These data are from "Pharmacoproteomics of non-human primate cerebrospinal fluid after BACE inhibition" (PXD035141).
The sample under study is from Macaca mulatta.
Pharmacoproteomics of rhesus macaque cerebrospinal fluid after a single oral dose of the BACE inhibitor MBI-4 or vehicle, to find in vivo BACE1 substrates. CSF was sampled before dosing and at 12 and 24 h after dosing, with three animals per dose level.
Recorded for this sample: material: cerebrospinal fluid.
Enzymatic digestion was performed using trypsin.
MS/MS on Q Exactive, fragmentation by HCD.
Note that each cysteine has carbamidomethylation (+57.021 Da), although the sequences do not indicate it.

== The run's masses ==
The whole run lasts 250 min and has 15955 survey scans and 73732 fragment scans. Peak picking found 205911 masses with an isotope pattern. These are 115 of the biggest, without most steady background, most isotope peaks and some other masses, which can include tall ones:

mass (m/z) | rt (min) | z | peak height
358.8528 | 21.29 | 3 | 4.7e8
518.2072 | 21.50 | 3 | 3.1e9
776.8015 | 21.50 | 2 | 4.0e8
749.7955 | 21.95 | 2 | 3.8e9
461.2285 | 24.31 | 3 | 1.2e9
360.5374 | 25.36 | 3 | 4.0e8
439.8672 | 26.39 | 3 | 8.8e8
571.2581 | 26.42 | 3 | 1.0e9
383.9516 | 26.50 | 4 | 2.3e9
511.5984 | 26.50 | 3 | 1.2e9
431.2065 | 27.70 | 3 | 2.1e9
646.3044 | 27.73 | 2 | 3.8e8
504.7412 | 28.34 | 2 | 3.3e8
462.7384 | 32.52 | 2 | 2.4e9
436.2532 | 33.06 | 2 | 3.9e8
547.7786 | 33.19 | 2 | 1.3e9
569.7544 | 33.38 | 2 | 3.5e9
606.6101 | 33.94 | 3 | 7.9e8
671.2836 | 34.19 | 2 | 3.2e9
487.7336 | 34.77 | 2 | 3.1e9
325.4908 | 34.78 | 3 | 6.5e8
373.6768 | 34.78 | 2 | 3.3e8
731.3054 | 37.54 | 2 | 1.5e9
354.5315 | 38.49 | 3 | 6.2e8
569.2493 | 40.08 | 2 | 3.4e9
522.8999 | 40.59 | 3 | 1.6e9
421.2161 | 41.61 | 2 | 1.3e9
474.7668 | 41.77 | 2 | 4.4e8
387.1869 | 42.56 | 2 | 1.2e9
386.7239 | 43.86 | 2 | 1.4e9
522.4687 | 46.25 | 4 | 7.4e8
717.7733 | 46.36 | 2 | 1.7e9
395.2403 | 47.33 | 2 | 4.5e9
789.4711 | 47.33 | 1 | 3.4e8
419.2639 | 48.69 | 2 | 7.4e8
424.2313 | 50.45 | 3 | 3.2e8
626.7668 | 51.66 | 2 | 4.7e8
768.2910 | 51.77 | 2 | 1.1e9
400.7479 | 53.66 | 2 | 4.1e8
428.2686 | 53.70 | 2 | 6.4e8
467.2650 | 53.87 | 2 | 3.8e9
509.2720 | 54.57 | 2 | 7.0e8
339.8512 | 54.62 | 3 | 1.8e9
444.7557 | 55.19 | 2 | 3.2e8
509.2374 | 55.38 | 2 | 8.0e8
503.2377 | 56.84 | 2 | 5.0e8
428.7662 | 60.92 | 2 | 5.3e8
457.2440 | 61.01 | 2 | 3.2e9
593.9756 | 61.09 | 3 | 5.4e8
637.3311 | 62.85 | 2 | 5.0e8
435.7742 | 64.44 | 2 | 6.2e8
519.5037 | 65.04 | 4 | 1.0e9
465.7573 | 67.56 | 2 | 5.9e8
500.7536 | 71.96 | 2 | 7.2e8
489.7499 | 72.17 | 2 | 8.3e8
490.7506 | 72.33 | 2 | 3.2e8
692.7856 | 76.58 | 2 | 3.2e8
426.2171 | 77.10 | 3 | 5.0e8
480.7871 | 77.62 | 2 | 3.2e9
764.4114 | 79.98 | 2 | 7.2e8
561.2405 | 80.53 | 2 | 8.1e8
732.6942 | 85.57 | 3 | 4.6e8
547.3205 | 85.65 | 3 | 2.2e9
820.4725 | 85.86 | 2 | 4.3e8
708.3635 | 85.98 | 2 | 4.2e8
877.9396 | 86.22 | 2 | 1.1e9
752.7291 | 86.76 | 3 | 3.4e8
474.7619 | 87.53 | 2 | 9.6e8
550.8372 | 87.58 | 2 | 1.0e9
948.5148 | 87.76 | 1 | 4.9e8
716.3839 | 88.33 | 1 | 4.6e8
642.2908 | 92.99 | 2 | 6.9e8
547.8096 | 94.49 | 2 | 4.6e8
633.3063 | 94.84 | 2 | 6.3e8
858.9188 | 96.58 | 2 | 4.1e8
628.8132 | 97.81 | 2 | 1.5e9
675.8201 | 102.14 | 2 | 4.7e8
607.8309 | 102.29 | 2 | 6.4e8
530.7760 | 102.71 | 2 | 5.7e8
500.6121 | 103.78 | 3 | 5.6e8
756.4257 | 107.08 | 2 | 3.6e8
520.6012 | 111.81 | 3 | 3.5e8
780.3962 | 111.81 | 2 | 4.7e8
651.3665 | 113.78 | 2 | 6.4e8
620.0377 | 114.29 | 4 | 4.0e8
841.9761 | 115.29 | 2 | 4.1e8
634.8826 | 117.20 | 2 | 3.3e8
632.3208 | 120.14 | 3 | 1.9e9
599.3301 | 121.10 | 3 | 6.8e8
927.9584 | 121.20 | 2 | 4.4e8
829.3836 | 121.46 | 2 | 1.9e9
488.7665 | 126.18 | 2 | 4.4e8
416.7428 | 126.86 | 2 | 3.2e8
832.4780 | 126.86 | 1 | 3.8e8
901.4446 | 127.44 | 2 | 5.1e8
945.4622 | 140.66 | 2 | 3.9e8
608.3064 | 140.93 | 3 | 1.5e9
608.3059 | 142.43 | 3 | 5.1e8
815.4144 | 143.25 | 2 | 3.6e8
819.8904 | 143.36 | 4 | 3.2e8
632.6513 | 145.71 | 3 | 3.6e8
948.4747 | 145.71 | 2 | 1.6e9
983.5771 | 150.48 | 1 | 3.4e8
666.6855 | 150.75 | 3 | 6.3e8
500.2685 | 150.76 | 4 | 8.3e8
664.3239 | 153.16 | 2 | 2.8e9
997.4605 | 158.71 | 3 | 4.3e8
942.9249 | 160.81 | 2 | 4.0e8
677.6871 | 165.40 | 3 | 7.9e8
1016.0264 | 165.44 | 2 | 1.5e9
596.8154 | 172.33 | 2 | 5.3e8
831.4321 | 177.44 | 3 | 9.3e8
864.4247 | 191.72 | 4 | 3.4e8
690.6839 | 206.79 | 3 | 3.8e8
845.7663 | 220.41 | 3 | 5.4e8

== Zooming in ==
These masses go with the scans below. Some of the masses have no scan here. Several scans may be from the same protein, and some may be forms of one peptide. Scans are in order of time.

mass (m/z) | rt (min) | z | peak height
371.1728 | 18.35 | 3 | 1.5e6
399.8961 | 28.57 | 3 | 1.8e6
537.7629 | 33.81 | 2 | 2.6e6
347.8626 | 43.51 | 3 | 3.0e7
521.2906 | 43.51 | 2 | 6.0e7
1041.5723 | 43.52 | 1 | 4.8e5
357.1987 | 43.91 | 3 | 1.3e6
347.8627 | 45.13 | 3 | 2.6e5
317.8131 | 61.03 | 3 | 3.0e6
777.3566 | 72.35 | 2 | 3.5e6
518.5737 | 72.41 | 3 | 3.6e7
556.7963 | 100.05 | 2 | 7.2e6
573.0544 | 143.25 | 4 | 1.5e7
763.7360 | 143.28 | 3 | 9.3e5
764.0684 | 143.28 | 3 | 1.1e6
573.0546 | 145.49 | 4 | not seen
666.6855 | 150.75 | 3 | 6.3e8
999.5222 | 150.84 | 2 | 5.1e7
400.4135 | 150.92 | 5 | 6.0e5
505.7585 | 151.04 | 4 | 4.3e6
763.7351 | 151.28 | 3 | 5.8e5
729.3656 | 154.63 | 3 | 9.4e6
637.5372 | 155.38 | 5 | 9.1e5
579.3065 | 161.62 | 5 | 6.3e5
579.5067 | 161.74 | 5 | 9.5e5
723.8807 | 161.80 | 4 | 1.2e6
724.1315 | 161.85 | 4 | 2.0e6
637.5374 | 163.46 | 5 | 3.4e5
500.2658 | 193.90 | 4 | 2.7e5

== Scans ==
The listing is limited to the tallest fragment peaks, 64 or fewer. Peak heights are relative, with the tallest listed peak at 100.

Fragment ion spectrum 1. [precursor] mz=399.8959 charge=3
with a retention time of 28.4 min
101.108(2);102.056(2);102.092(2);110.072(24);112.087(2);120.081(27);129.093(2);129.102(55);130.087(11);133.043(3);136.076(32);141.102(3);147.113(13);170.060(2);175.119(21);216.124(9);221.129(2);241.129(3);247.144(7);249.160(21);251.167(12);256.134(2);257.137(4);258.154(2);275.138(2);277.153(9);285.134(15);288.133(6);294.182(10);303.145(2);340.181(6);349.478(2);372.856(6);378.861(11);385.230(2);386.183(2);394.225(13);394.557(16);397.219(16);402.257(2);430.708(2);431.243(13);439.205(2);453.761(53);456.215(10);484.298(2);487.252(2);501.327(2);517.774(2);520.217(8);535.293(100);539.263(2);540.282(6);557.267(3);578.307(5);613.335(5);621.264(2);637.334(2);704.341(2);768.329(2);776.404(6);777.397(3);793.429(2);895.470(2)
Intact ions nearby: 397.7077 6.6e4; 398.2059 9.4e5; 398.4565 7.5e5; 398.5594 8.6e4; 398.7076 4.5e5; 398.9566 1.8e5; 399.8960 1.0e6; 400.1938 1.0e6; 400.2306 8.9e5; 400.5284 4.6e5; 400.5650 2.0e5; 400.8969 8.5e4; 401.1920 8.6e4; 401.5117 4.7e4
Peptide candidates:
1) KYLYEVARR (0.99)
Peak identities:
- a1, 101.11
- imm(E), 102.06
- imm(R-NH3), 112.09
- imm(Y), 136.08
- y1, 175.12
- int YL-CO, 249.16
- y4^2+, 251.17
- b2-NH3, 275.14
- int YL, 277.15
- y3-NH3, 385.23
- precursor-NH3^3+, 394.23
- precursor-NH3^3+ isotope, 394.56
- y6^2+, 397.22
- y3, 402.26
- y7^2+, 453.76
- y4-NH3, 484.30
- y4, 501.33
- y8^2+, 535.29
- y5-NH3, 613.34
- y6-NH3, 776.40
- y6, 793.43

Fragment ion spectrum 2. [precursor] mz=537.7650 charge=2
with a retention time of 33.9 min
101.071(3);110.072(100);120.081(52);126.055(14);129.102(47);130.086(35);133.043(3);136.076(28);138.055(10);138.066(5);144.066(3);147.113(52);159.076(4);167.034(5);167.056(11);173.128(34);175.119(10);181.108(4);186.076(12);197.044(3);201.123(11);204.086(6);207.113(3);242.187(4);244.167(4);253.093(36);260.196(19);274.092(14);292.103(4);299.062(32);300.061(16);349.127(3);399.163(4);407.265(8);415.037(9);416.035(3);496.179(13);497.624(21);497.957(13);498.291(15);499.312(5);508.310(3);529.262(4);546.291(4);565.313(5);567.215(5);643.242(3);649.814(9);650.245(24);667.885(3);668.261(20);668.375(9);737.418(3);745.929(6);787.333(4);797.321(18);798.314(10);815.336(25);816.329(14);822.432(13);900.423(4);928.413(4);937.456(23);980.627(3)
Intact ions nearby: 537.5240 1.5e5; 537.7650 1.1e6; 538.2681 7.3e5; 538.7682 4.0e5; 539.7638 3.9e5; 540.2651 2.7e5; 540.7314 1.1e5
Peptide candidates:
1) HDNEATFLK (0.99)
Peak identities:
- imm(H), 110.07
- imm(F), 120.08
- y1-H2O, 129.10
- y1-NH3, 130.09
- y1, 147.11
- y2-H2O, 242.19
- b2, 253.09
- y2, 260.20
- b3-H2O, 349.13
- b7-H2O^2+, 399.16
- y3, 407.27
- b4, 496.18
- y4, 508.31
- b5, 567.22
- b6-H2O, 650.25
- b6, 668.26
- a7, 787.33
- b7-H2O, 797.32
- b7, 815.34
- y7, 822.43
- a8, 900.42
- b8, 928.41
- y8, 937.46

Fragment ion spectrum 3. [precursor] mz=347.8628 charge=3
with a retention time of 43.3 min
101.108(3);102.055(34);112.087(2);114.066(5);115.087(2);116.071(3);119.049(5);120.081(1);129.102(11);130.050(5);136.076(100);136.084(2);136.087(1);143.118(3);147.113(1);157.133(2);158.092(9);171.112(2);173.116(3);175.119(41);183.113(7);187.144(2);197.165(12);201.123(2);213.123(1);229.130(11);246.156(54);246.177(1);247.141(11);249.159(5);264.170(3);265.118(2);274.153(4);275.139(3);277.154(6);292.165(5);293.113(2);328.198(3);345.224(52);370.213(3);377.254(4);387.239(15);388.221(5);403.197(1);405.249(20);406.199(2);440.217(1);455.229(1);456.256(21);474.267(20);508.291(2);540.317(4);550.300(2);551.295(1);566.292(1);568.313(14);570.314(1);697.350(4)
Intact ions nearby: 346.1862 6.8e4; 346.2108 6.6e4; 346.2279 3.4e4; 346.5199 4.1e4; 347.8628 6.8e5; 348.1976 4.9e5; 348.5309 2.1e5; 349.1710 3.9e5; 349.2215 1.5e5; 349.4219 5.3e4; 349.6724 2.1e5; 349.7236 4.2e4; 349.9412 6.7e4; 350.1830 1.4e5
Relative to scan 1, this peptide measures about 156.10 Da lighter. The peaks in common include that scan's y1. Moved by the same mass, divided by the ion's charge: that scan's y3 to 246.16 (y2 here), y4 to 345.22 (y3 here), y4^2+ to 173.12 (y3^2+ here).
Peptide candidates:
1) KYLYEVAR (0.99)
Peak identities:
- a1, 101.11
- imm(E), 102.06
- imm(R-NH3), 112.09
- imm(Y), 136.08
- int VA-CO, 143.12
- y1-NH3, 158.09
- int VA, 171.11
- y3^2+, 173.12
- y1, 175.12
- y2-NH3, 229.13
- y2, 246.16
- int YL-CO, 249.16
- a2, 264.17
- int YE-CO, 265.12
- b2-H2O, 274.15
- b2-NH3, 275.14
- int YL, 277.15
- b2, 292.17
- int YE, 293.11
- y3-NH3, 328.20
- y3, 345.22
- a3, 377.25
- b3-H2O, 387.24
- b3-NH3, 388.22
- b3, 405.25
- int LYE, 406.20
- int YLY, 440.22
- y4-H2O, 456.26
- y4, 474.27
- a4, 540.32
- b4-H2O, 550.30
- b4, 568.31
- b5, 697.35

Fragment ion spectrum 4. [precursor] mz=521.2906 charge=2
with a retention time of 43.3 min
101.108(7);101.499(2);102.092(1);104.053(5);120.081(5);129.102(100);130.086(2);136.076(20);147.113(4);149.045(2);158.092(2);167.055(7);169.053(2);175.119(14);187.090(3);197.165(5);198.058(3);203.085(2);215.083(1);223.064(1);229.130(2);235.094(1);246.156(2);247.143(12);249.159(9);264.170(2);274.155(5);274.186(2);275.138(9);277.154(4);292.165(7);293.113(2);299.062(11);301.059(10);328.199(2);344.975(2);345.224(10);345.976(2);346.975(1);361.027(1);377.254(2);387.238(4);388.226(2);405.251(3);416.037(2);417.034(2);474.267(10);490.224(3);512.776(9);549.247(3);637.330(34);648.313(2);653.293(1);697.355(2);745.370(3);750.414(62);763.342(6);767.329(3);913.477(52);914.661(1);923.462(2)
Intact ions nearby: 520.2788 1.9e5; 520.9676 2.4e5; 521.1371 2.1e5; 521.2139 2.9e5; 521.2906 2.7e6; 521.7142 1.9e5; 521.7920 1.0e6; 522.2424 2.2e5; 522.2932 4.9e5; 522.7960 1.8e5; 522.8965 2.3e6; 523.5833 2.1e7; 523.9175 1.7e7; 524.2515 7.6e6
The same neutral mass as scan 3, in a different charge state and at about the same time. The peaks in common include that scan's b2, b3, b5, y1, y2, y3 and y4.
Peptide candidates:
1) KYLYEVAR (0.99)
Peak identities:
- a1, 101.11
- imm(Y), 136.08
- y1-NH3, 158.09
- y1, 175.12
- y2-NH3, 229.13
- y2, 246.16
- int YL-CO, 249.16
- a2, 264.17
- b2-H2O, 274.16
- b2-NH3, 275.14
- int YL, 277.15
- b2, 292.17
- int YE, 293.11
- y3-NH3, 328.20
- y3, 345.22
- a3, 377.25
- b3-H2O, 387.24
- b3-NH3, 388.23
- b3, 405.25
- y4, 474.27
- precursor-NH3^2+, 512.78
- y5, 637.33
- b5, 697.36
- y6, 750.41
- y7, 913.48

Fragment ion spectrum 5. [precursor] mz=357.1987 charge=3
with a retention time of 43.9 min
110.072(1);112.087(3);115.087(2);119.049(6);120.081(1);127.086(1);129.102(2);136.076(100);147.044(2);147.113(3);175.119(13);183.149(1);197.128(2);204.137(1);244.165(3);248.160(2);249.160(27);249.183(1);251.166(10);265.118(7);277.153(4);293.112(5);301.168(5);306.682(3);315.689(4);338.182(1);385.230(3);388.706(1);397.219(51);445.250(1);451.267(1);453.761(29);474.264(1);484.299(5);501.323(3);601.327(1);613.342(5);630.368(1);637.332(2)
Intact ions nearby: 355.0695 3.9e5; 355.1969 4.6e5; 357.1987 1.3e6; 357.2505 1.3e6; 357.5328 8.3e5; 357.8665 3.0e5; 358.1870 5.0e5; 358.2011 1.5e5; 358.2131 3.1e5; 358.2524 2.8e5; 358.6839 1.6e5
Compared with scan 1, the neutral mass is about 128.09 Da lighter. The peaks in common include that scan's y1, y4, y4^2+, y6^2+ and y7^2+.
Peptide candidates:
1) YLYEVARR (0.99)
Peak identities:
- imm(R-NH3), 112.09
- imm(Y), 136.08
- y1, 175.12
- a2, 249.16
- y4^2+, 251.17
- int YE-CO, 265.12
- b2, 277.15
- int YE, 293.11
- y5-H2O^2+, 306.68
- y5^2+, 315.69
- y3-NH3, 385.23
- y6-NH3^2+, 388.71
- y6^2+, 397.22
- y7-NH3^2+, 445.25
- y7^2+, 453.76
- y4-NH3, 484.30
- y4, 501.32
- y5-NH3, 613.34
- y5, 630.37

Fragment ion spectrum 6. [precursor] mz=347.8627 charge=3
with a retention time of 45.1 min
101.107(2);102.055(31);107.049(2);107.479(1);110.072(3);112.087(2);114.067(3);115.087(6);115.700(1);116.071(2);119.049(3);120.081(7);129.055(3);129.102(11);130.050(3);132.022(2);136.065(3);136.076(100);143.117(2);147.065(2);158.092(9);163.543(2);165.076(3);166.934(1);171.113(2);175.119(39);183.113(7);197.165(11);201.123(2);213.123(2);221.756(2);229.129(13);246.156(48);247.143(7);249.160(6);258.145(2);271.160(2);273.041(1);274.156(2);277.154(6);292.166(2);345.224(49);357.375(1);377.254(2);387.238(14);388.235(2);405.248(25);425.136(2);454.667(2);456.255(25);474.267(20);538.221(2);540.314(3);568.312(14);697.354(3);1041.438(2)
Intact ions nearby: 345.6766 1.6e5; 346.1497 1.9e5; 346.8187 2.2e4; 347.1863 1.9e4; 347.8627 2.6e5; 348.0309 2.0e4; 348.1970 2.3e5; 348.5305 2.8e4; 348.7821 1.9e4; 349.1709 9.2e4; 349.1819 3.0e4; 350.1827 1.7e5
The same precursor as scan 3, but 2 min later. The peaks in common include that scan's b2, b3, b4, b5, y1, y2, y3 and y4.
Peptide candidates:
1) KYLYEVAR (0.99)
Peak identities:
- a1, 101.11
- imm(E), 102.06
- imm(R-NH3), 112.09
- imm(Y), 136.08
- int VA-CO, 143.12
- y1-NH3, 158.09
- int VA, 171.11
- y1, 175.12
- y2-NH3, 229.13
- y2, 246.16
- int YL-CO, 249.16
- b2-H2O, 274.16
- int YL, 277.15
- b2, 292.17
- y3, 345.22
- a3, 377.25
- b3-H2O, 387.24
- b3, 405.25
- y4-H2O, 456.26
- y4, 474.27
- a4, 540.31
- b4, 568.31
- b5, 697.35

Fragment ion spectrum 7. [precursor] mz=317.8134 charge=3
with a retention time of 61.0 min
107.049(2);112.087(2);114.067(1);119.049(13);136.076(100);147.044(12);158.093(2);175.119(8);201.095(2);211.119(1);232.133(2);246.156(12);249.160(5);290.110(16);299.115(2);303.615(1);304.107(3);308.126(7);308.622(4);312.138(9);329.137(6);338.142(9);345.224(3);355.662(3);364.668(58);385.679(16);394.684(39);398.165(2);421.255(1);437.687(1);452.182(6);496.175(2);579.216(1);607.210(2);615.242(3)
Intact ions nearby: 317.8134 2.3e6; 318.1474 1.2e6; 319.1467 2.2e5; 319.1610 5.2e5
Against scan 6, this peptide measures about 90.15 Da lighter. Recurring here: that scan's y1, y2 and y3. Shifted by that mass: scan 6's b5 to 607.21 (b4 here).
Peptide candidates:
1) YLYEVAR with a calcium ion in place of two protons (+37.947 Da) (unlocalised) (0.90)
Peak identities:
- imm(R-NH3), 112.09
- imm(Y), 136.08
- y1-NH3, 158.09
- y1, 175.12
- y2, 246.16
- a2, 249.16
- precursor-NH3^3+, 312.14
- y5-H2O^2+, 329.14
- y5^2+, 338.14
- y3, 345.22
- y6-H2O^2+, 385.68
- y6^2+, 394.68
- a4, 579.22
- b4, 607.21

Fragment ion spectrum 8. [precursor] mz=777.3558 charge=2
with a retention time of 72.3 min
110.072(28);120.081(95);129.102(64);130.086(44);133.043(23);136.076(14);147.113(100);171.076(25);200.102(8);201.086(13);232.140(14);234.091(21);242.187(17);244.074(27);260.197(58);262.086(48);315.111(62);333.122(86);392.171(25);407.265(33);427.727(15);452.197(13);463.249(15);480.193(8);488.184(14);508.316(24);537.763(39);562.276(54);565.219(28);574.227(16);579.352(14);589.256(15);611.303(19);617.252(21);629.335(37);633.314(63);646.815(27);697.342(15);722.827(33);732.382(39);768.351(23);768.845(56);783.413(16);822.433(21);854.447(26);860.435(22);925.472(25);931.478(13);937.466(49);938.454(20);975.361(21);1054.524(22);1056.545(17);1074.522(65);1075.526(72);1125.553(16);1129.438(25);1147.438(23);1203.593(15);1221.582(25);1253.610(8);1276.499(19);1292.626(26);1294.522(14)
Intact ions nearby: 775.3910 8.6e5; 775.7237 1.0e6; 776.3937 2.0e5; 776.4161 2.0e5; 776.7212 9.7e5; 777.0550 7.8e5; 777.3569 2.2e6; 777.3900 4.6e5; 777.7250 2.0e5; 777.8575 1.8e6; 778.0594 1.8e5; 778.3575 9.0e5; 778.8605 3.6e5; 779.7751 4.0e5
Relative to scan 2, this peptide measures about 479.18 Da heavier. The peaks in common include that scan's y1, y2, y3, y4, y7 and y8. Shifted by that mass: that scan's b4 to 975.36 (b8 here), b6 to 1147.44 (b10 here), b7 to 1294.52 (b11 here).
Peptide candidates:
1) CTAFHDNEATFLK (0.99)
Peak identities:
- imm(H), 110.07
- imm(F), 120.08
- y1-H2O, 129.10
- y1-NH3, 130.09
- a1, 133.04
- y1, 147.11
- int EA, 201.09
- a2, 234.09
- y2-H2O, 242.19
- b2-H2O, 244.07
- y2, 260.20
- b2, 262.09
- b3-H2O, 315.11
- b3, 333.12
- y3, 407.27
- a4, 452.20
- b4, 480.19
- b8^2+, 488.18
- y4, 508.32
- y9^2+, 537.76
- b10-H2O^2+, 565.22
- b10^2+, 574.23
- y5, 579.35
- a5, 589.26
- y10^2+, 611.30
- b5, 617.25
- y11^2+, 646.82
- y12^2+, 697.34
- precursor-H2O^2+, 768.35
- precursor-NH3^2+, 768.85
- y7, 822.43
- y8, 937.47
- b8, 975.36
- y9, 1074.52
- y9 isotope, 1075.53
- b10-H2O, 1129.44
- b10, 1147.44
- y10-H2O, 1203.59
- y10, 1221.58
- b11-H2O, 1276.50
- y11, 1292.63
- b11, 1294.52

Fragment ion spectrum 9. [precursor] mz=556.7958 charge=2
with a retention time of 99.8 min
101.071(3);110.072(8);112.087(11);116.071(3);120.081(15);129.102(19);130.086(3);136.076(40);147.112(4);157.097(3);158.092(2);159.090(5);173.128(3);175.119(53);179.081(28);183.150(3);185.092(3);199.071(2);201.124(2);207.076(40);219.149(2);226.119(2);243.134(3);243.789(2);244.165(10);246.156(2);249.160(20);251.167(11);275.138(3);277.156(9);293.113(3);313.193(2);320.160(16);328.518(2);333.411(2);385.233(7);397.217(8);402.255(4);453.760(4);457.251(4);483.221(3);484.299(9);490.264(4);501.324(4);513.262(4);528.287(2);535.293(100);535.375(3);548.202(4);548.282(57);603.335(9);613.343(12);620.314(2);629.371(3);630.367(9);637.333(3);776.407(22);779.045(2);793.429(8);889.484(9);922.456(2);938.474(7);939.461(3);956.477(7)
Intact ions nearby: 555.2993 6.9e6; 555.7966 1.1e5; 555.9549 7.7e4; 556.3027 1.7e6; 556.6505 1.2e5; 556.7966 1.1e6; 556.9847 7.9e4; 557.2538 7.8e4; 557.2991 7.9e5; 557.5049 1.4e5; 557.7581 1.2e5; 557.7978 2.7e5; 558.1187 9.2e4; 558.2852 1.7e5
Against scan 5, the neutral mass is about 43.00 Da heavier. Recurring here: scan 5's y1, y4, y4^2+, y5, y6^2+ and y7^2+. Shifted by that mass: that scan's b2 to 320.16.
Peptide candidates:
1) [+43.0058]-YLYEVARR (0.90)
Peak identities:
- imm(R-NH3), 112.09
- imm(Y), 136.08
- y1-NH3, 158.09
- y1, 175.12
- a1, 179.08
- b1, 207.08
- int LY-CO, 249.16
- y4^2+, 251.17
- int LY, 277.16
- int YE, 293.11
- b2, 320.16
- y3-NH3, 385.23
- y6^2+, 397.22
- y3, 402.26
- y7^2+, 453.76
- b3, 483.22
- y4-NH3, 484.30
- y4, 501.32
- precursor-NH3^2+, 548.28
- y5-NH3, 613.34
- y5, 630.37
- y6-NH3, 776.41
- y6, 793.43
- y7-NH3, 889.48
- b7, 938.47

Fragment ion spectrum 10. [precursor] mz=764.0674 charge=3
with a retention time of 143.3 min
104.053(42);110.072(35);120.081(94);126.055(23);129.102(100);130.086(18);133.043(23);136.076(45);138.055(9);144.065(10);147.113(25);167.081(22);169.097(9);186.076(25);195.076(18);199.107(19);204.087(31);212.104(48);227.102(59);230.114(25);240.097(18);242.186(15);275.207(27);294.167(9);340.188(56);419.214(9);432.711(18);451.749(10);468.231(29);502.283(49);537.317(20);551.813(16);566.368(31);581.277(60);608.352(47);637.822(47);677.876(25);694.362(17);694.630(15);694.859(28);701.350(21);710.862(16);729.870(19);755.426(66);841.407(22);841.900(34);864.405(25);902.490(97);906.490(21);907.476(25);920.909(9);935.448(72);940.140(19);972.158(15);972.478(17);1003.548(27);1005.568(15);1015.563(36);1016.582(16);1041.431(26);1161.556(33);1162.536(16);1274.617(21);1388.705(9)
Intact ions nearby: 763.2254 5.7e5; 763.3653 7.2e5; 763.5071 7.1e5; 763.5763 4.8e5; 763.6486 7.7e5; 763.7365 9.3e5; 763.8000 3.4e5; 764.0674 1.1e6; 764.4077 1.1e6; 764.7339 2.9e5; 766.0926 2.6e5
Peptide candidates:
1) RHPYFYAPELLFFAARYK with an M+1 precursor (0.90)
Peak identities:
- imm(H), 110.07
- imm(F), 120.08
- y1-H2O, 129.10
- y1-NH3, 130.09
- imm(Y), 136.08
- y1, 147.11
- int AP, 169.10
- int PE-CO, 199.11
- int PE, 227.10
- b2, 294.17
- int PEL, 340.19
- b6^2+, 432.71
- y7^2+, 451.75
- b7^2+, 468.23
- y4, 537.32
- b9^2+, 581.28
- y5, 608.35
- b10^2+, 637.82
- y11^2+, 677.88
- b11^2+, 694.36
- b11^2+ isotope, 694.86
- b5, 701.35
- y6, 755.43
- b6, 864.41
- y7, 902.49
- b7, 935.45
- y8, 1015.56
- b9, 1161.56
- b10, 1274.62

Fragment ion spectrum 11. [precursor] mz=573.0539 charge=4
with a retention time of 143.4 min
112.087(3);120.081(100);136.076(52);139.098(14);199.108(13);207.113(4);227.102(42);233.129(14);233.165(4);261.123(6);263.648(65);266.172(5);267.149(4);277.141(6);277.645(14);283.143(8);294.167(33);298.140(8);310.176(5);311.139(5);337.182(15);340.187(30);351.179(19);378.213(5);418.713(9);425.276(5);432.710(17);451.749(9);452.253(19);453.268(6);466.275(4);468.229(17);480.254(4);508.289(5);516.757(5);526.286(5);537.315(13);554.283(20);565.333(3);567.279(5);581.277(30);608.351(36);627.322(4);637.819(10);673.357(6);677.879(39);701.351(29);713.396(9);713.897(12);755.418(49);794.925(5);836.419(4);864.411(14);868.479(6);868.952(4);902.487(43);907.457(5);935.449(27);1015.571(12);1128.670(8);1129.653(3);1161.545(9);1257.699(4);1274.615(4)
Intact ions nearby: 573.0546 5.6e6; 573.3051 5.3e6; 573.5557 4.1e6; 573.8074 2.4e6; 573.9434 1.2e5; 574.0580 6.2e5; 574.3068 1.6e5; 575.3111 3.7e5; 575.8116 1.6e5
Peptide candidates:
1) RHPYFYAPELLFFAARYK (0.99)
Peak identities:
- imm(R-NH3), 112.09
- imm(F), 120.08
- imm(Y), 136.08
- int PE-CO, 199.11
- int PE, 227.10
- int PY-CO, 233.13
- int PY, 261.12
- a2, 266.17
- b2-NH3, 277.14
- b4^2+, 277.65
- int YF-CO, 283.14
- b2, 294.17
- int APE, 298.14
- y2, 310.18
- int YF, 311.14
- int PEL, 340.19
- b5^2+, 351.18
- y6^2+, 378.21
- b6^2+, 432.71
- y7^2+, 451.75
- y11^3+, 452.25
- int PELL, 453.27
- y3, 466.28
- b7^2+, 468.23
- y8^2+, 508.29
- b8^2+, 516.76
- a4, 526.29
- y4, 537.32
- b4, 554.28
- b9^2+, 581.28
- y5, 608.35
- b10^2+, 637.82
- a5, 673.36
- y11^2+, 677.88
- b5, 701.35
- y12^2+, 713.40
- y12^2+ isotope, 713.90
- y6, 755.42
- y13^2+, 794.93
- a6, 836.42
- b6, 864.41
- y7, 902.49
- a7, 907.46
- b7, 935.45
- y8, 1015.57
- b9, 1161.55
- y10, 1257.70

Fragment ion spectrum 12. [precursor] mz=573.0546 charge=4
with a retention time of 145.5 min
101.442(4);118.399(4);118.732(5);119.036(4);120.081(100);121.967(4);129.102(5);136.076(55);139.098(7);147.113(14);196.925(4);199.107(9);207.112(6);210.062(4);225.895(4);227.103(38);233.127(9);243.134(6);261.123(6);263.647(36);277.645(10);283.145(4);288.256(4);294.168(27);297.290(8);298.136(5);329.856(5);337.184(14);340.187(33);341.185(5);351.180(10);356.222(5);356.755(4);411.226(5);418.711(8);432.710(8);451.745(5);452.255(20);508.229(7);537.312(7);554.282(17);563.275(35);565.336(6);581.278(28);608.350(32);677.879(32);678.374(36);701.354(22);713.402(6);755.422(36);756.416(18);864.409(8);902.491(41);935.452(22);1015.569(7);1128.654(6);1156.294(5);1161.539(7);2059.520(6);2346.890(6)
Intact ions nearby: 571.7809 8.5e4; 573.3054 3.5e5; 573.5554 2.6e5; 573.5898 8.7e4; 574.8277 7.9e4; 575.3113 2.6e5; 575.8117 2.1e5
The same precursor as scan 11, but 2 min later. The peaks in common include that scan's y5, y6, y7, y7^2+, y8, y11^2+, y11^3+ and y12^2+.
Peptide candidates:
1) RHPYFYAPELLFFAARYK (0.99)
Peak identities:
- imm(F), 120.08
- y1-H2O, 129.10
- imm(Y), 136.08
- y1, 147.11
- int PE-CO, 199.11
- int PE, 227.10
- int PY-CO, 233.13
- int EL, 243.13
- int PY, 261.12
- b4^2+, 277.65
- b2, 294.17
- int PEL, 340.19
- b5^2+, 351.18
- int APEL, 411.23
- b6^2+, 432.71
- y7^2+, 451.75
- y11^3+, 452.26
- y4, 537.31
- b4, 554.28
- b9^2+, 581.28
- y5, 608.35
- y11^2+, 677.88
- y11^2+ isotope, 678.37
- b5, 701.35
- y12^2+, 713.40
- y6, 755.42
- b6, 864.41
- y7, 902.49
- b7, 935.45
- y8, 1015.57
- y9, 1128.65
- b9, 1161.54

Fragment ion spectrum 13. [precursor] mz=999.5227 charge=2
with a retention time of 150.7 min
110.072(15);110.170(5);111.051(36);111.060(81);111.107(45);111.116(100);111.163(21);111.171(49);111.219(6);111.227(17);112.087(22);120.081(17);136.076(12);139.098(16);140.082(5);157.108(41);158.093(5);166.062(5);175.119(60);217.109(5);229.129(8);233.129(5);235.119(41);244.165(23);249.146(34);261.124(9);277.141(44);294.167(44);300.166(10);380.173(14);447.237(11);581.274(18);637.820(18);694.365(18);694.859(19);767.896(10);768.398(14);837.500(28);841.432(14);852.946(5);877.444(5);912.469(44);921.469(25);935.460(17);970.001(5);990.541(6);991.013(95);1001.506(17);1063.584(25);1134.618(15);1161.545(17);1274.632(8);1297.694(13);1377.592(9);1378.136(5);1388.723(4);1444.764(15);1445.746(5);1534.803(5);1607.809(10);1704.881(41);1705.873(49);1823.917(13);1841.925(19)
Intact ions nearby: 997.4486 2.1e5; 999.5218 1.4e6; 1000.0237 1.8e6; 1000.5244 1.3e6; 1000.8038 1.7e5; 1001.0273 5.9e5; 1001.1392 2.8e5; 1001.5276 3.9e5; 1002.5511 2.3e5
Against scan 11, this peptide measures about 291.16 Da lighter. The peaks in common include that scan's b2, b7, b9, b9^2+ and b10^2+. Shifted by that mass: scan 11's y3 to 175.12 (y1 here).
Peptide candidates:
1) RHPYFYAPELLFFAAR (0.99)
Peak identities:
- imm(H), 110.07
- imm(R-NH3), 112.09
- imm(F), 120.08
- imm(Y), 136.08
- y1-H2O, 157.11
- y1-NH3, 158.09
- y1, 175.12
- y2-NH3, 229.13
- int PY-CO, 233.13
- int HP, 235.12
- int PY, 261.12
- b2-NH3, 277.14
- b2, 294.17
- y3-NH3, 300.17
- y4-NH3, 447.24
- b9^2+, 581.27
- b10^2+, 637.82
- b11^2+, 694.37
- b12^2+, 767.90
- b12^2+ isotope, 768.40
- y7, 837.50
- b13^2+, 841.43
- y14^2+, 852.95
- b15^2+, 912.47
- y15^2+, 921.47
- b7, 935.46
- precursor-NH3^2+, 991.01
- y9, 1063.58
- y10, 1134.62
- b9, 1161.55
- b10, 1274.63
- y11, 1297.69
- y12, 1444.76
- b12, 1534.80
- y13, 1607.81
- y14, 1704.88
- y14 isotope, 1705.87
- b15, 1823.92
- y15, 1841.93

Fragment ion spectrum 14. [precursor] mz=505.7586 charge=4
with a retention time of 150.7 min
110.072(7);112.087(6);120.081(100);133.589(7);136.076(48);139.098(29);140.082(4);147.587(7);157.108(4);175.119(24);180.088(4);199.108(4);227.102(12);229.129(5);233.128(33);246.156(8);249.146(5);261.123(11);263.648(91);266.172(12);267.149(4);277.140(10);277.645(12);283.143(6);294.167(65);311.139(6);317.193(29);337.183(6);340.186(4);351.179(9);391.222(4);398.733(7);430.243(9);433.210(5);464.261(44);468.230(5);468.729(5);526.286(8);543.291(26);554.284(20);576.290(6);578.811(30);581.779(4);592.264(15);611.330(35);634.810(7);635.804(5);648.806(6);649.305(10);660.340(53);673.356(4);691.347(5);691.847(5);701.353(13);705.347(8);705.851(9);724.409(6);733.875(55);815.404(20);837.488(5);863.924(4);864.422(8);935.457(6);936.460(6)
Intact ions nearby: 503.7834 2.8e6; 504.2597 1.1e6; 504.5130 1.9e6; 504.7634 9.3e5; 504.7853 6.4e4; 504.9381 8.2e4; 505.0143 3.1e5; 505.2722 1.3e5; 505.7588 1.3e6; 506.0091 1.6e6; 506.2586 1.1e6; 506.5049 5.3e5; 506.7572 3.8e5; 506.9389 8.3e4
Compared with scan 13, this peptide measures about 21.97 Da heavier. Shared peaks include that scan's b2, b7, y1 and y7. Moved by the same mass, divided by the ion's charge: scan 13's b9^2+ to 592.26, b10^2+ to 648.81, b11^2+ to 705.35, y14^2+ to 863.92.
Peptide candidates:
1) RHPYFYAPELLFFAAR and a sodium ion in place of a proton (+21.982 Da), position not fixed by the fragments (0.90)
Peak identities:
- imm(H), 110.07
- imm(R-NH3), 112.09
- imm(F), 120.08
- imm(Y), 136.08
- b2^2+, 147.59
- y1-H2O, 157.11
- y1, 175.12
- y2-NH3, 229.13
- int PY-CO, 233.13
- y2, 246.16
- int PY, 261.12
- a2, 266.17
- b2-NH3, 277.14
- b4^2+, 277.65
- int YF-CO, 283.14
- b2, 294.17
- int YF, 311.14
- y3, 317.19
- b5^2+, 351.18
- b3, 391.22
- y4, 464.26
- b7^2+, 468.23
- b7^2+ isotope, 468.73
- a4, 526.29
- y9^2+, 543.29
- b4, 554.28
- y10^2+, 578.81
- b9^2+, 592.26
- y5, 611.33
- b10^2+, 648.81
- y11^2+, 660.34
- a5, 673.36
- b5, 701.35
- b11^2+, 705.35
- b11^2+ isotope, 705.85
- y6, 724.41
- y12^2+, 733.88
- y13^2+, 815.40
- y7, 837.49
- y14^2+, 863.92
- b6, 864.42
- b7, 935.46
- b7 isotope, 936.46

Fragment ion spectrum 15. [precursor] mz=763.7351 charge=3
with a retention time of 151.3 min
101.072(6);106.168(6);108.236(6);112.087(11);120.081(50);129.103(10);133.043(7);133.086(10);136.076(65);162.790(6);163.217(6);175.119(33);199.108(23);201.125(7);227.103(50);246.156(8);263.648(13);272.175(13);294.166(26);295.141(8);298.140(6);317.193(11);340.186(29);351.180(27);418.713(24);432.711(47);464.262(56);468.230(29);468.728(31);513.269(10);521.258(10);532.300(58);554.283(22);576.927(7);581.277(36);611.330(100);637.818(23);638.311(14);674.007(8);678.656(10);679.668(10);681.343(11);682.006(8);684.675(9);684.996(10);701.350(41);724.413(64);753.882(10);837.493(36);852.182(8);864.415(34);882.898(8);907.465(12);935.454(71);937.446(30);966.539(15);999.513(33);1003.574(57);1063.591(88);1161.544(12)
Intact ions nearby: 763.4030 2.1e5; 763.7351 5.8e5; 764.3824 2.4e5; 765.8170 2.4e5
Same neutral mass as scan 11, in a different charge state, but 8 min later. Recurring here: that scan's b5^2+, b6, b6^2+, b7, b7^2+, b9, b9^2+ and b10^2+.
Peptide candidates:
1) RHPYFYAPELLFFAARYK (0.90)
Peak identities:
- imm(R-NH3), 112.09
- imm(F), 120.08
- y1-H2O, 129.10
- imm(Y), 136.08
- b2, 294.17
- int APE, 298.14
- int PEL, 340.19
- b5^2+, 351.18
- b6^2+, 432.71
- b7^2+, 468.23
- b7^2+ isotope, 468.73
- b4, 554.28
- b9^2+, 581.28
- b10^2+, 637.82
- b5, 701.35
- b6, 864.42
- b7, 935.45
- b9, 1161.54

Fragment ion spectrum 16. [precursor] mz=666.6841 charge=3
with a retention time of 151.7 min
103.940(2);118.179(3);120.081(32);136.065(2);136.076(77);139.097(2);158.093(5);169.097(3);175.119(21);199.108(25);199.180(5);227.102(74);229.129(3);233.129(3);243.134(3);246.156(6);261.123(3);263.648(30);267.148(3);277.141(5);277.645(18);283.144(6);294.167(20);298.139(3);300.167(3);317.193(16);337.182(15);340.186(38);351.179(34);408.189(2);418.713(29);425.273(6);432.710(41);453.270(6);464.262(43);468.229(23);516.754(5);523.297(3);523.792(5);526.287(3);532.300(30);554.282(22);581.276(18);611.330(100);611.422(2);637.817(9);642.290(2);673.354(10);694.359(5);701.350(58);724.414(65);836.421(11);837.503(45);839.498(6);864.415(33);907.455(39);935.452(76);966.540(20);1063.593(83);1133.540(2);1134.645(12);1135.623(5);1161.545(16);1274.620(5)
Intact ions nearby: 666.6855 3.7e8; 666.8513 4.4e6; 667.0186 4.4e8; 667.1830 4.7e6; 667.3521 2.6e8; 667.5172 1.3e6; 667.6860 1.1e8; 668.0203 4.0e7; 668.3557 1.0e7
Same neutral mass as scan 13, in a different charge state. The peaks in common include that scan's b9, b9^2+, b10, b10^2+, b11^2+, y1, y7 and y9.
Peptide candidates:
1) RHPYFYAPELLFFAAR (0.99)
Peak identities:
- imm(F), 120.08
- imm(Y), 136.08
- y1-NH3, 158.09
- int AP, 169.10
- y1, 175.12
- int PE-CO, 199.11
- int PE, 227.10
- y2-NH3, 229.13
- int PY-CO, 233.13
- int EL, 243.13
- y2, 246.16
- int PY, 261.12
- b2-NH3, 277.14
- b4^2+, 277.65
- b2, 294.17
- int APE, 298.14
- y3-NH3, 300.17
- y3, 317.19
- int PEL, 340.19
- b5^2+, 351.18
- int PYF, 408.19
- b6^2+, 432.71
- int PELL, 453.27
- y4, 464.26
- b7^2+, 468.23
- b8^2+, 516.75
- y9-H2O^2+, 523.30
- y9-NH3^2+, 523.79
- a4, 526.29
- y9^2+, 532.30
- b4, 554.28
- b9^2+, 581.28
- y5, 611.33
- b10^2+, 637.82
- int PYFYA, 642.29
- a5, 673.35
- b11^2+, 694.36
- b5, 701.35
- y6, 724.41
- a6, 836.42
- y7, 837.50
- b6, 864.42
- a7, 907.46
- b7, 935.45
- y8, 966.54
- y9, 1063.59
- b9, 1161.55
- b10, 1274.62

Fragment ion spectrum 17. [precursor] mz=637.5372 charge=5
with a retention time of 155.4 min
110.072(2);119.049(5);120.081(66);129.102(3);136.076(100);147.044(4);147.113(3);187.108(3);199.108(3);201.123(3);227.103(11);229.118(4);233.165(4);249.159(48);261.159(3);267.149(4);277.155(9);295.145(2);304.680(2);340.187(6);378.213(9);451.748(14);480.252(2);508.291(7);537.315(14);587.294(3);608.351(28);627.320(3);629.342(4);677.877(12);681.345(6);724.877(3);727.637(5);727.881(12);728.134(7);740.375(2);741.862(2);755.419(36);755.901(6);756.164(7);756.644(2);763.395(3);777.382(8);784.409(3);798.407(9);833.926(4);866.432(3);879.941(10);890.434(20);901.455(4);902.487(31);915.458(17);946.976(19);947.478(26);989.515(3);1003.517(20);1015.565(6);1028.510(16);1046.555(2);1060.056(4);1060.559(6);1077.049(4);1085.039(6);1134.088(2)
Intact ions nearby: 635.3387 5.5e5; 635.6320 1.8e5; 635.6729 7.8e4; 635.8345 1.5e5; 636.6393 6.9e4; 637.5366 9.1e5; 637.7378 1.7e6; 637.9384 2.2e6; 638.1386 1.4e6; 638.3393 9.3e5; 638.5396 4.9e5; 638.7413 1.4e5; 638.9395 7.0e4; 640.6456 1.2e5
Against scan 12, this peptide measures about 894.46 Da heavier. The peaks in common include scan 12's y1, y4, y5, y6, y7, y7^2+, y8 and y11^2+. Shifted by that mass, divided by the ion's charge: scan 12's b4^2+ to 724.88 (b11^2+ here), b5^2+ to 798.41 (b12^2+ here), b6^2+ to 879.94 (b13^2+ here), b9^2+ to 1028.51 (b16^2+ here).
Peptide candidates:
1) YLYEVARRHPYFYAPELLFFAARYK (0.99)
Peak identities:
- imm(H), 110.07
- imm(F), 120.08
- y1-H2O, 129.10
- imm(Y), 136.08
- y1, 147.11
- int PE-CO, 199.11
- int EV-CO, 201.12
- int PE, 227.10
- int EV, 229.12
- int LF-CO, 233.17
- a2, 249.16
- int LF, 261.16
- int FF-CO, 267.15
- b2, 277.16
- int FF, 295.15
- y5^2+, 304.68
- int PEL, 340.19
- y6^2+, 378.21
- y7^2+, 451.75
- y8^2+, 508.29
- y4, 537.32
- y5, 608.35
- y11^2+, 677.88
- b11^2+, 724.88
- y6, 755.42
- b12^2+, 798.41
- b13^2+, 879.94
- y7, 902.49
- b14^2+, 915.46
- y16-H2O^2+, 989.52
- y8, 1015.57
- b16^2+, 1028.51
- b17^2+, 1085.04

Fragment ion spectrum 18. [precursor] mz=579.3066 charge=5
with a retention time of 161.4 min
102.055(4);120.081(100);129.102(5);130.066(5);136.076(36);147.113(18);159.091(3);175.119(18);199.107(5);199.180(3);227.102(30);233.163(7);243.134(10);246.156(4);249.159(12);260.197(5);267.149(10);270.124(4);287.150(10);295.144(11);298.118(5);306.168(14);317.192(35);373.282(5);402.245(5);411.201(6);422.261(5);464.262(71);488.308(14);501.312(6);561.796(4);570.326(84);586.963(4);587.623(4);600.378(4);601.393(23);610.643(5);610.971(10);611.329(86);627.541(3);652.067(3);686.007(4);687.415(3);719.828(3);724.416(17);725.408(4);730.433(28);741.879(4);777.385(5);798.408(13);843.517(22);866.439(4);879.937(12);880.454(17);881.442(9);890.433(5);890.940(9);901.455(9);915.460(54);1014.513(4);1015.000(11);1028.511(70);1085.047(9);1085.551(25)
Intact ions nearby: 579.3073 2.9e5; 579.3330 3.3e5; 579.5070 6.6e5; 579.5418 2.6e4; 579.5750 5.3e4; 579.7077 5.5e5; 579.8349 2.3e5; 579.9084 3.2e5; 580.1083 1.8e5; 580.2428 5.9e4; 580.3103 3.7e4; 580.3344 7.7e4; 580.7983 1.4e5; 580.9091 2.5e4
Relative to scan 17, the neutral mass is about 291.15 Da lighter. Recurring here: that scan's b12^2+, b13^2+, b14^2+, b16^2+ and b17^2+. Shifted by that mass, divided by the ion's charge: scan 17's y4 to 246.16 (y2 here), y5 to 317.19 (y3 here), y6 to 464.26 (y4 here), y7 to 611.33 (y5 here), y7^2+ to 306.17 (y5^2+ here).
Peptide candidates:
1) YLYEVARRHPYFYAPELLFFAAR (0.90)
Peak identities:
- imm(E), 102.06
- imm(F), 120.08
- imm(Y), 136.08
- y1, 175.12
- int PE-CO, 199.11
- int PE, 227.10
- int EL, 243.13
- y2, 246.16
- a2, 249.16
- int FF-CO, 267.15
- int FF, 295.14
- y5^2+, 306.17
- y3, 317.19
- y4, 464.26
- b13^3+, 586.96
- b14^3+, 610.64
- y5, 611.33
- b16^3+, 686.01
- y6, 724.42
- b12^2+, 798.41
- b13^2+, 879.94
- b14^2+, 915.46
- b16^2+, 1028.51
- b17^2+, 1085.05

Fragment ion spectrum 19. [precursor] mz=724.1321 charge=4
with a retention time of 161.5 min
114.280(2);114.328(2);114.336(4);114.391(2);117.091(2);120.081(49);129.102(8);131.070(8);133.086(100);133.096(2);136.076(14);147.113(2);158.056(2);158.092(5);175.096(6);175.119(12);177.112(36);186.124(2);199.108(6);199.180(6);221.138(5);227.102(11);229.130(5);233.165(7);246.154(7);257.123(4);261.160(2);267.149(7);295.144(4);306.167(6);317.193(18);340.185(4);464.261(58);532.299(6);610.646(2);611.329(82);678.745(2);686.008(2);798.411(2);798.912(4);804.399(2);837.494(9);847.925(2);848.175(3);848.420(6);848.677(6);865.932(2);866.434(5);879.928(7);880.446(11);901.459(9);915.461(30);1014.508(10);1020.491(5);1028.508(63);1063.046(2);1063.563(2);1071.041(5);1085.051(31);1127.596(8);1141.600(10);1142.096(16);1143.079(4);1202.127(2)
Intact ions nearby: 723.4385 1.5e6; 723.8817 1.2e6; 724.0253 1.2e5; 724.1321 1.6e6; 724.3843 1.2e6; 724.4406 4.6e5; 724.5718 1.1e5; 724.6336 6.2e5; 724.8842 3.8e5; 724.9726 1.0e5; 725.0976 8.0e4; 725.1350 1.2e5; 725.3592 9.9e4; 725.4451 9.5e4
Peptide candidates:
1) YLYEVARRHPYFYAPELLFFAAR with an M+1 precursor (0.90)
Peak identities:
- imm(F), 120.08
- imm(Y), 136.08
- y1-NH3, 158.09
- y1, 175.12
- int PE-CO, 199.11
- int PE, 227.10
- y2-NH3, 229.13
- int LF-CO, 233.17
- y2, 246.15
- int LF, 261.16
- int FF-CO, 267.15
- int FF, 295.14
- y5^2+, 306.17
- y3, 317.19
- int PEL, 340.19
- y4, 464.26
- y9^2+, 532.30
- b14^3+, 610.65
- y5, 611.33
- b16^3+, 686.01
- b12^2+, 798.41
- b12^2+ isotope, 798.91
- y7, 837.49
- b13^2+, 879.93
- b14^2+, 915.46
- b16^2+, 1028.51
- b17^2+, 1085.05
- b18^2+, 1141.60
- b18^2+ isotope, 1142.10

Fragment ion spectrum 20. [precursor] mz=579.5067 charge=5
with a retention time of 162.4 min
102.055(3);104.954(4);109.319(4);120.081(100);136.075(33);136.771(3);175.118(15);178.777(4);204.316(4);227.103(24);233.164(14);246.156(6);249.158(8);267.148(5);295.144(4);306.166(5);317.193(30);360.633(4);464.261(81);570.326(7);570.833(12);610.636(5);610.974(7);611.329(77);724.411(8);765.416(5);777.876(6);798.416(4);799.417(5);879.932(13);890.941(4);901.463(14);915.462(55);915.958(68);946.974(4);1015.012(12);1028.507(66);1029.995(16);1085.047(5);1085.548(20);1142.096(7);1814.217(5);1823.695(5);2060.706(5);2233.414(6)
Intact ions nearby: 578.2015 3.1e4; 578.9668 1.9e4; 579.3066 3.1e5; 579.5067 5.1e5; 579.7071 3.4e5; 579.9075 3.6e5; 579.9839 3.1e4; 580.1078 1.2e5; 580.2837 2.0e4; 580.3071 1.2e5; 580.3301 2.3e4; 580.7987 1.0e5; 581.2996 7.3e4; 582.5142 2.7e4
Peptide candidates:
1) YLYEVARRHPYFYAPELLFFAAR with an M+1 precursor (0.90)
Peak identities:
- imm(E), 102.06
- imm(F), 120.08
- imm(Y), 136.08
- y1, 175.12
- int PE, 227.10
- y2, 246.16
- a2, 249.16
- int FF-CO, 267.15
- int FF, 295.14
- y5^2+, 306.17
- y3, 317.19
- y4, 464.26
- b14^3+, 610.64
- b14^3+ isotope, 610.97
- y5, 611.33
- y6, 724.41
- b12^2+, 798.42
- b13^2+, 879.93
- b14^2+, 915.46
- b14^2+ isotope, 915.96
- b16^2+, 1028.51
- b17^2+, 1085.05
- b17^2+ isotope, 1085.55

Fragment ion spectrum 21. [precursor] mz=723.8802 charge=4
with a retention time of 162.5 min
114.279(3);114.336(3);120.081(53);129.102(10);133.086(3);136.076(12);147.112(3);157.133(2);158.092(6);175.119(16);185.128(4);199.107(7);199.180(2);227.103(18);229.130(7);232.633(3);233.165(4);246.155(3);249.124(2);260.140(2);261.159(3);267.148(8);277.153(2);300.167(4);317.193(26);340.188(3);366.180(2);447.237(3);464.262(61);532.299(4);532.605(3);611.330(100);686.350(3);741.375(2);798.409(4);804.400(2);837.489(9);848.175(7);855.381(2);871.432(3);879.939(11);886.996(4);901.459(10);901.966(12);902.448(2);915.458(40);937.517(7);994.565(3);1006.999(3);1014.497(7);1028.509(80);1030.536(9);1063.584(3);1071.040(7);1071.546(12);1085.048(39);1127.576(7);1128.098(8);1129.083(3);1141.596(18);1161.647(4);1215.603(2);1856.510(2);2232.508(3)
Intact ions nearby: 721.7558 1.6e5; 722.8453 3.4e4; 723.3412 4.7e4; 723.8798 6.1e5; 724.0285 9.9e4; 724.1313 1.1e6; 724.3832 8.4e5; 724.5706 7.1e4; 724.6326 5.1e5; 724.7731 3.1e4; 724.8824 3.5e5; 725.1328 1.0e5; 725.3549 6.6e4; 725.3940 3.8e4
Same neutral mass as scan 18, in a different charge state. Shared peaks include that scan's b14^2+, b16^2+, b17^2+, y1, y2, y3, y4 and y5.
Peptide candidates:
1) YLYEVARRHPYFYAPELLFFAAR (0.99)
Peak identities:
- imm(F), 120.08
- imm(Y), 136.08
- y1-NH3, 158.09
- y1, 175.12
- int PE-CO, 199.11
- int PE, 227.10
- y2-NH3, 229.13
- y4^2+, 232.63
- int LF-CO, 233.17
- y2, 246.16
- int LF, 261.16
- b2, 277.15
- y3-NH3, 300.17
- y3, 317.19
- int PEL, 340.19
- int FFA, 366.18
- y4-NH3, 447.24
- y4, 464.26
- y9^2+, 532.30
- b12^3+, 532.61
- y5, 611.33
- b12^2+, 798.41
- y7, 837.49
- b13-NH3^2+, 871.43
- b13^2+, 879.94
- b14^2+, 915.46
- b16^2+, 1028.51
- y9, 1063.58
- b17^2+, 1085.05
- b18^2+, 1141.60

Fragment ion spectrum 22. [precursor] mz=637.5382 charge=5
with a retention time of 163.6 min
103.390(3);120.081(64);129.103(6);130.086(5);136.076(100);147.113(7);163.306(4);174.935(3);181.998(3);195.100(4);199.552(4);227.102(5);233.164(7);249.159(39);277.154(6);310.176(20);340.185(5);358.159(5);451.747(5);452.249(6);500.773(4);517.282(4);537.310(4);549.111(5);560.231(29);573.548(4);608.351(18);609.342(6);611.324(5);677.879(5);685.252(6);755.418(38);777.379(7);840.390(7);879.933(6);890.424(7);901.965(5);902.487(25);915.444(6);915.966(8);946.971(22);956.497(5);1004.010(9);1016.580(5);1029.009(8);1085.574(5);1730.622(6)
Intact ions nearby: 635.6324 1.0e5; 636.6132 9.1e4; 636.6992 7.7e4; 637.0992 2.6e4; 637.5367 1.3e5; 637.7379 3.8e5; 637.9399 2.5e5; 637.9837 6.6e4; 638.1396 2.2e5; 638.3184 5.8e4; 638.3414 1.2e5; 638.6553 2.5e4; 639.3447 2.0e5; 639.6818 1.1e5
Same precursor as scan 17, but 8 min later. The peaks in common include scan 17's b13^2+, y1, y4, y5, y6, y7, y7^2+ and y11^2+.
Peptide candidates:
1) YLYEVARRHPYFYAPELLFFAARYK (0.90)
Peak identities:
- imm(F), 120.08
- y1-H2O, 129.10
- y1-NH3, 130.09
- imm(Y), 136.08
- y1, 147.11
- int PE, 227.10
- a2, 249.16
- b2, 277.15
- y2, 310.18
- int PEL, 340.19
- y7^2+, 451.75
- b8-H2O^2+, 517.28
- y4, 537.31
- y5, 608.35
- y11^2+, 677.88
- y6, 755.42
- b13^2+, 879.93
- y7, 902.49

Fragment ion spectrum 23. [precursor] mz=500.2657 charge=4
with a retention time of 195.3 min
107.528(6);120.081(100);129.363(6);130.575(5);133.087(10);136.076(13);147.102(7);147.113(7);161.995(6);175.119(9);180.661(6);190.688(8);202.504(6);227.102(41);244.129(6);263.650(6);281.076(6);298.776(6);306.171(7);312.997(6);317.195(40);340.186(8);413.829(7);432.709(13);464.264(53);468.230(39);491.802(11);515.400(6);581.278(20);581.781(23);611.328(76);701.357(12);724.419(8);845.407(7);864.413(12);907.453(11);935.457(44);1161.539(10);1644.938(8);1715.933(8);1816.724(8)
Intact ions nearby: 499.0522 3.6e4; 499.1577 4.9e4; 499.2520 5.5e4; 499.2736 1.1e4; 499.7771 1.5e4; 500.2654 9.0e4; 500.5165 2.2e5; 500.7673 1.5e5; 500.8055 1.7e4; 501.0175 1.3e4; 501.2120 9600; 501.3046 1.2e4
Same neutral mass as scan 13, in a different charge state, but 45 min later. The peaks in common include that scan's b7, b9, b9^2+ and y1.
Peptide candidates:
1) RHPYFYAPELLFFAAR (0.99)
Peak identities:
- imm(F), 120.08
- imm(Y), 136.08
- y1, 175.12
- int PE, 227.10
- y5^2+, 306.17
- y3, 317.20
- int PEL, 340.19
- b6^2+, 432.71
- y4, 464.26
- b7^2+, 468.23
- b9^2+, 581.28
- b9^2+ isotope, 581.78
- y5, 611.33
- b5, 701.36
- y6, 724.42
- b6, 864.41
- a7, 907.45
- b7, 935.46
- b9, 1161.54

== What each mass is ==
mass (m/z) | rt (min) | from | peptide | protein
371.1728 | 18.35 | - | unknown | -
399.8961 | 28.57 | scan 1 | KYLYEVARR | ALB
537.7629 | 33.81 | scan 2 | HDNEATFLK | ALB
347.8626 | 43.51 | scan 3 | KYLYEVAR | ALB
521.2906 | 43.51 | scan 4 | KYLYEVAR | ALB
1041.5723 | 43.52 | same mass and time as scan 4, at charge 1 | KYLYEVAR | ALB
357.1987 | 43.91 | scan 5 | YLYEVARR | ALB
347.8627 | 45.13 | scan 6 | KYLYEVAR | ALB
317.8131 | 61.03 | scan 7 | YLYEVAR with a calcium ion in place of two protons (+37.947 Da) (unlocalised) | ALB
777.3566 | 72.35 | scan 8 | CTAFHDNEATFLK | ALB
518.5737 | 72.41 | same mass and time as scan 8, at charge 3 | CTAFHDNEATFLK | ALB
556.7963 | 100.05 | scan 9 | [+43.0058]-YLYEVARR | ALB
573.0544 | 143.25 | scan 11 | RHPYFYAPELLFFAARYK | ALB
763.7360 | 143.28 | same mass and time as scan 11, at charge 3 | RHPYFYAPELLFFAARYK | ALB
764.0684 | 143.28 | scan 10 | RHPYFYAPELLFFAARYK with an M+1 precursor | ALB
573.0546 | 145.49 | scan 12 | RHPYFYAPELLFFAARYK | ALB
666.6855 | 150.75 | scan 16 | RHPYFYAPELLFFAAR | ALB
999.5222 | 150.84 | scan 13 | RHPYFYAPELLFFAAR | ALB
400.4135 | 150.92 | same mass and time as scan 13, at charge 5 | RHPYFYAPELLFFAAR | ALB
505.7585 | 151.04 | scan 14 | RHPYFYAPELLFFAAR with a sodium ion in place of a proton (+21.982 Da); the site is not settled | ALB
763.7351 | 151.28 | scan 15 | RHPYFYAPELLFFAARYK | ALB
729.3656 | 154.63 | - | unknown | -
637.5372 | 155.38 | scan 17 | YLYEVARRHPYFYAPELLFFAARYK | ALB
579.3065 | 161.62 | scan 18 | YLYEVARRHPYFYAPELLFFAAR | ALB
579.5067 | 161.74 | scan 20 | YLYEVARRHPYFYAPELLFFAAR with an M+1 precursor | ALB
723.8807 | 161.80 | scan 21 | YLYEVARRHPYFYAPELLFFAAR | ALB
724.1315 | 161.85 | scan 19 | YLYEVARRHPYFYAPELLFFAAR with an M+1 precursor | ALB
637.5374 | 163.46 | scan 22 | YLYEVARRHPYFYAPELLFFAARYK | ALB
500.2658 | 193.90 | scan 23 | RHPYFYAPELLFFAAR | ALB

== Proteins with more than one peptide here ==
- Scans 1, 2, 3, 4, 5, 6, 7, 8, 9, 10, 11, 12, 13, 14, 15, 16, 17, 18, 19, 20, 21, 22 and 23: 10 peptides of Albumin (ALB, Q28522). These scans cover residues 140-178 of its 600 residues.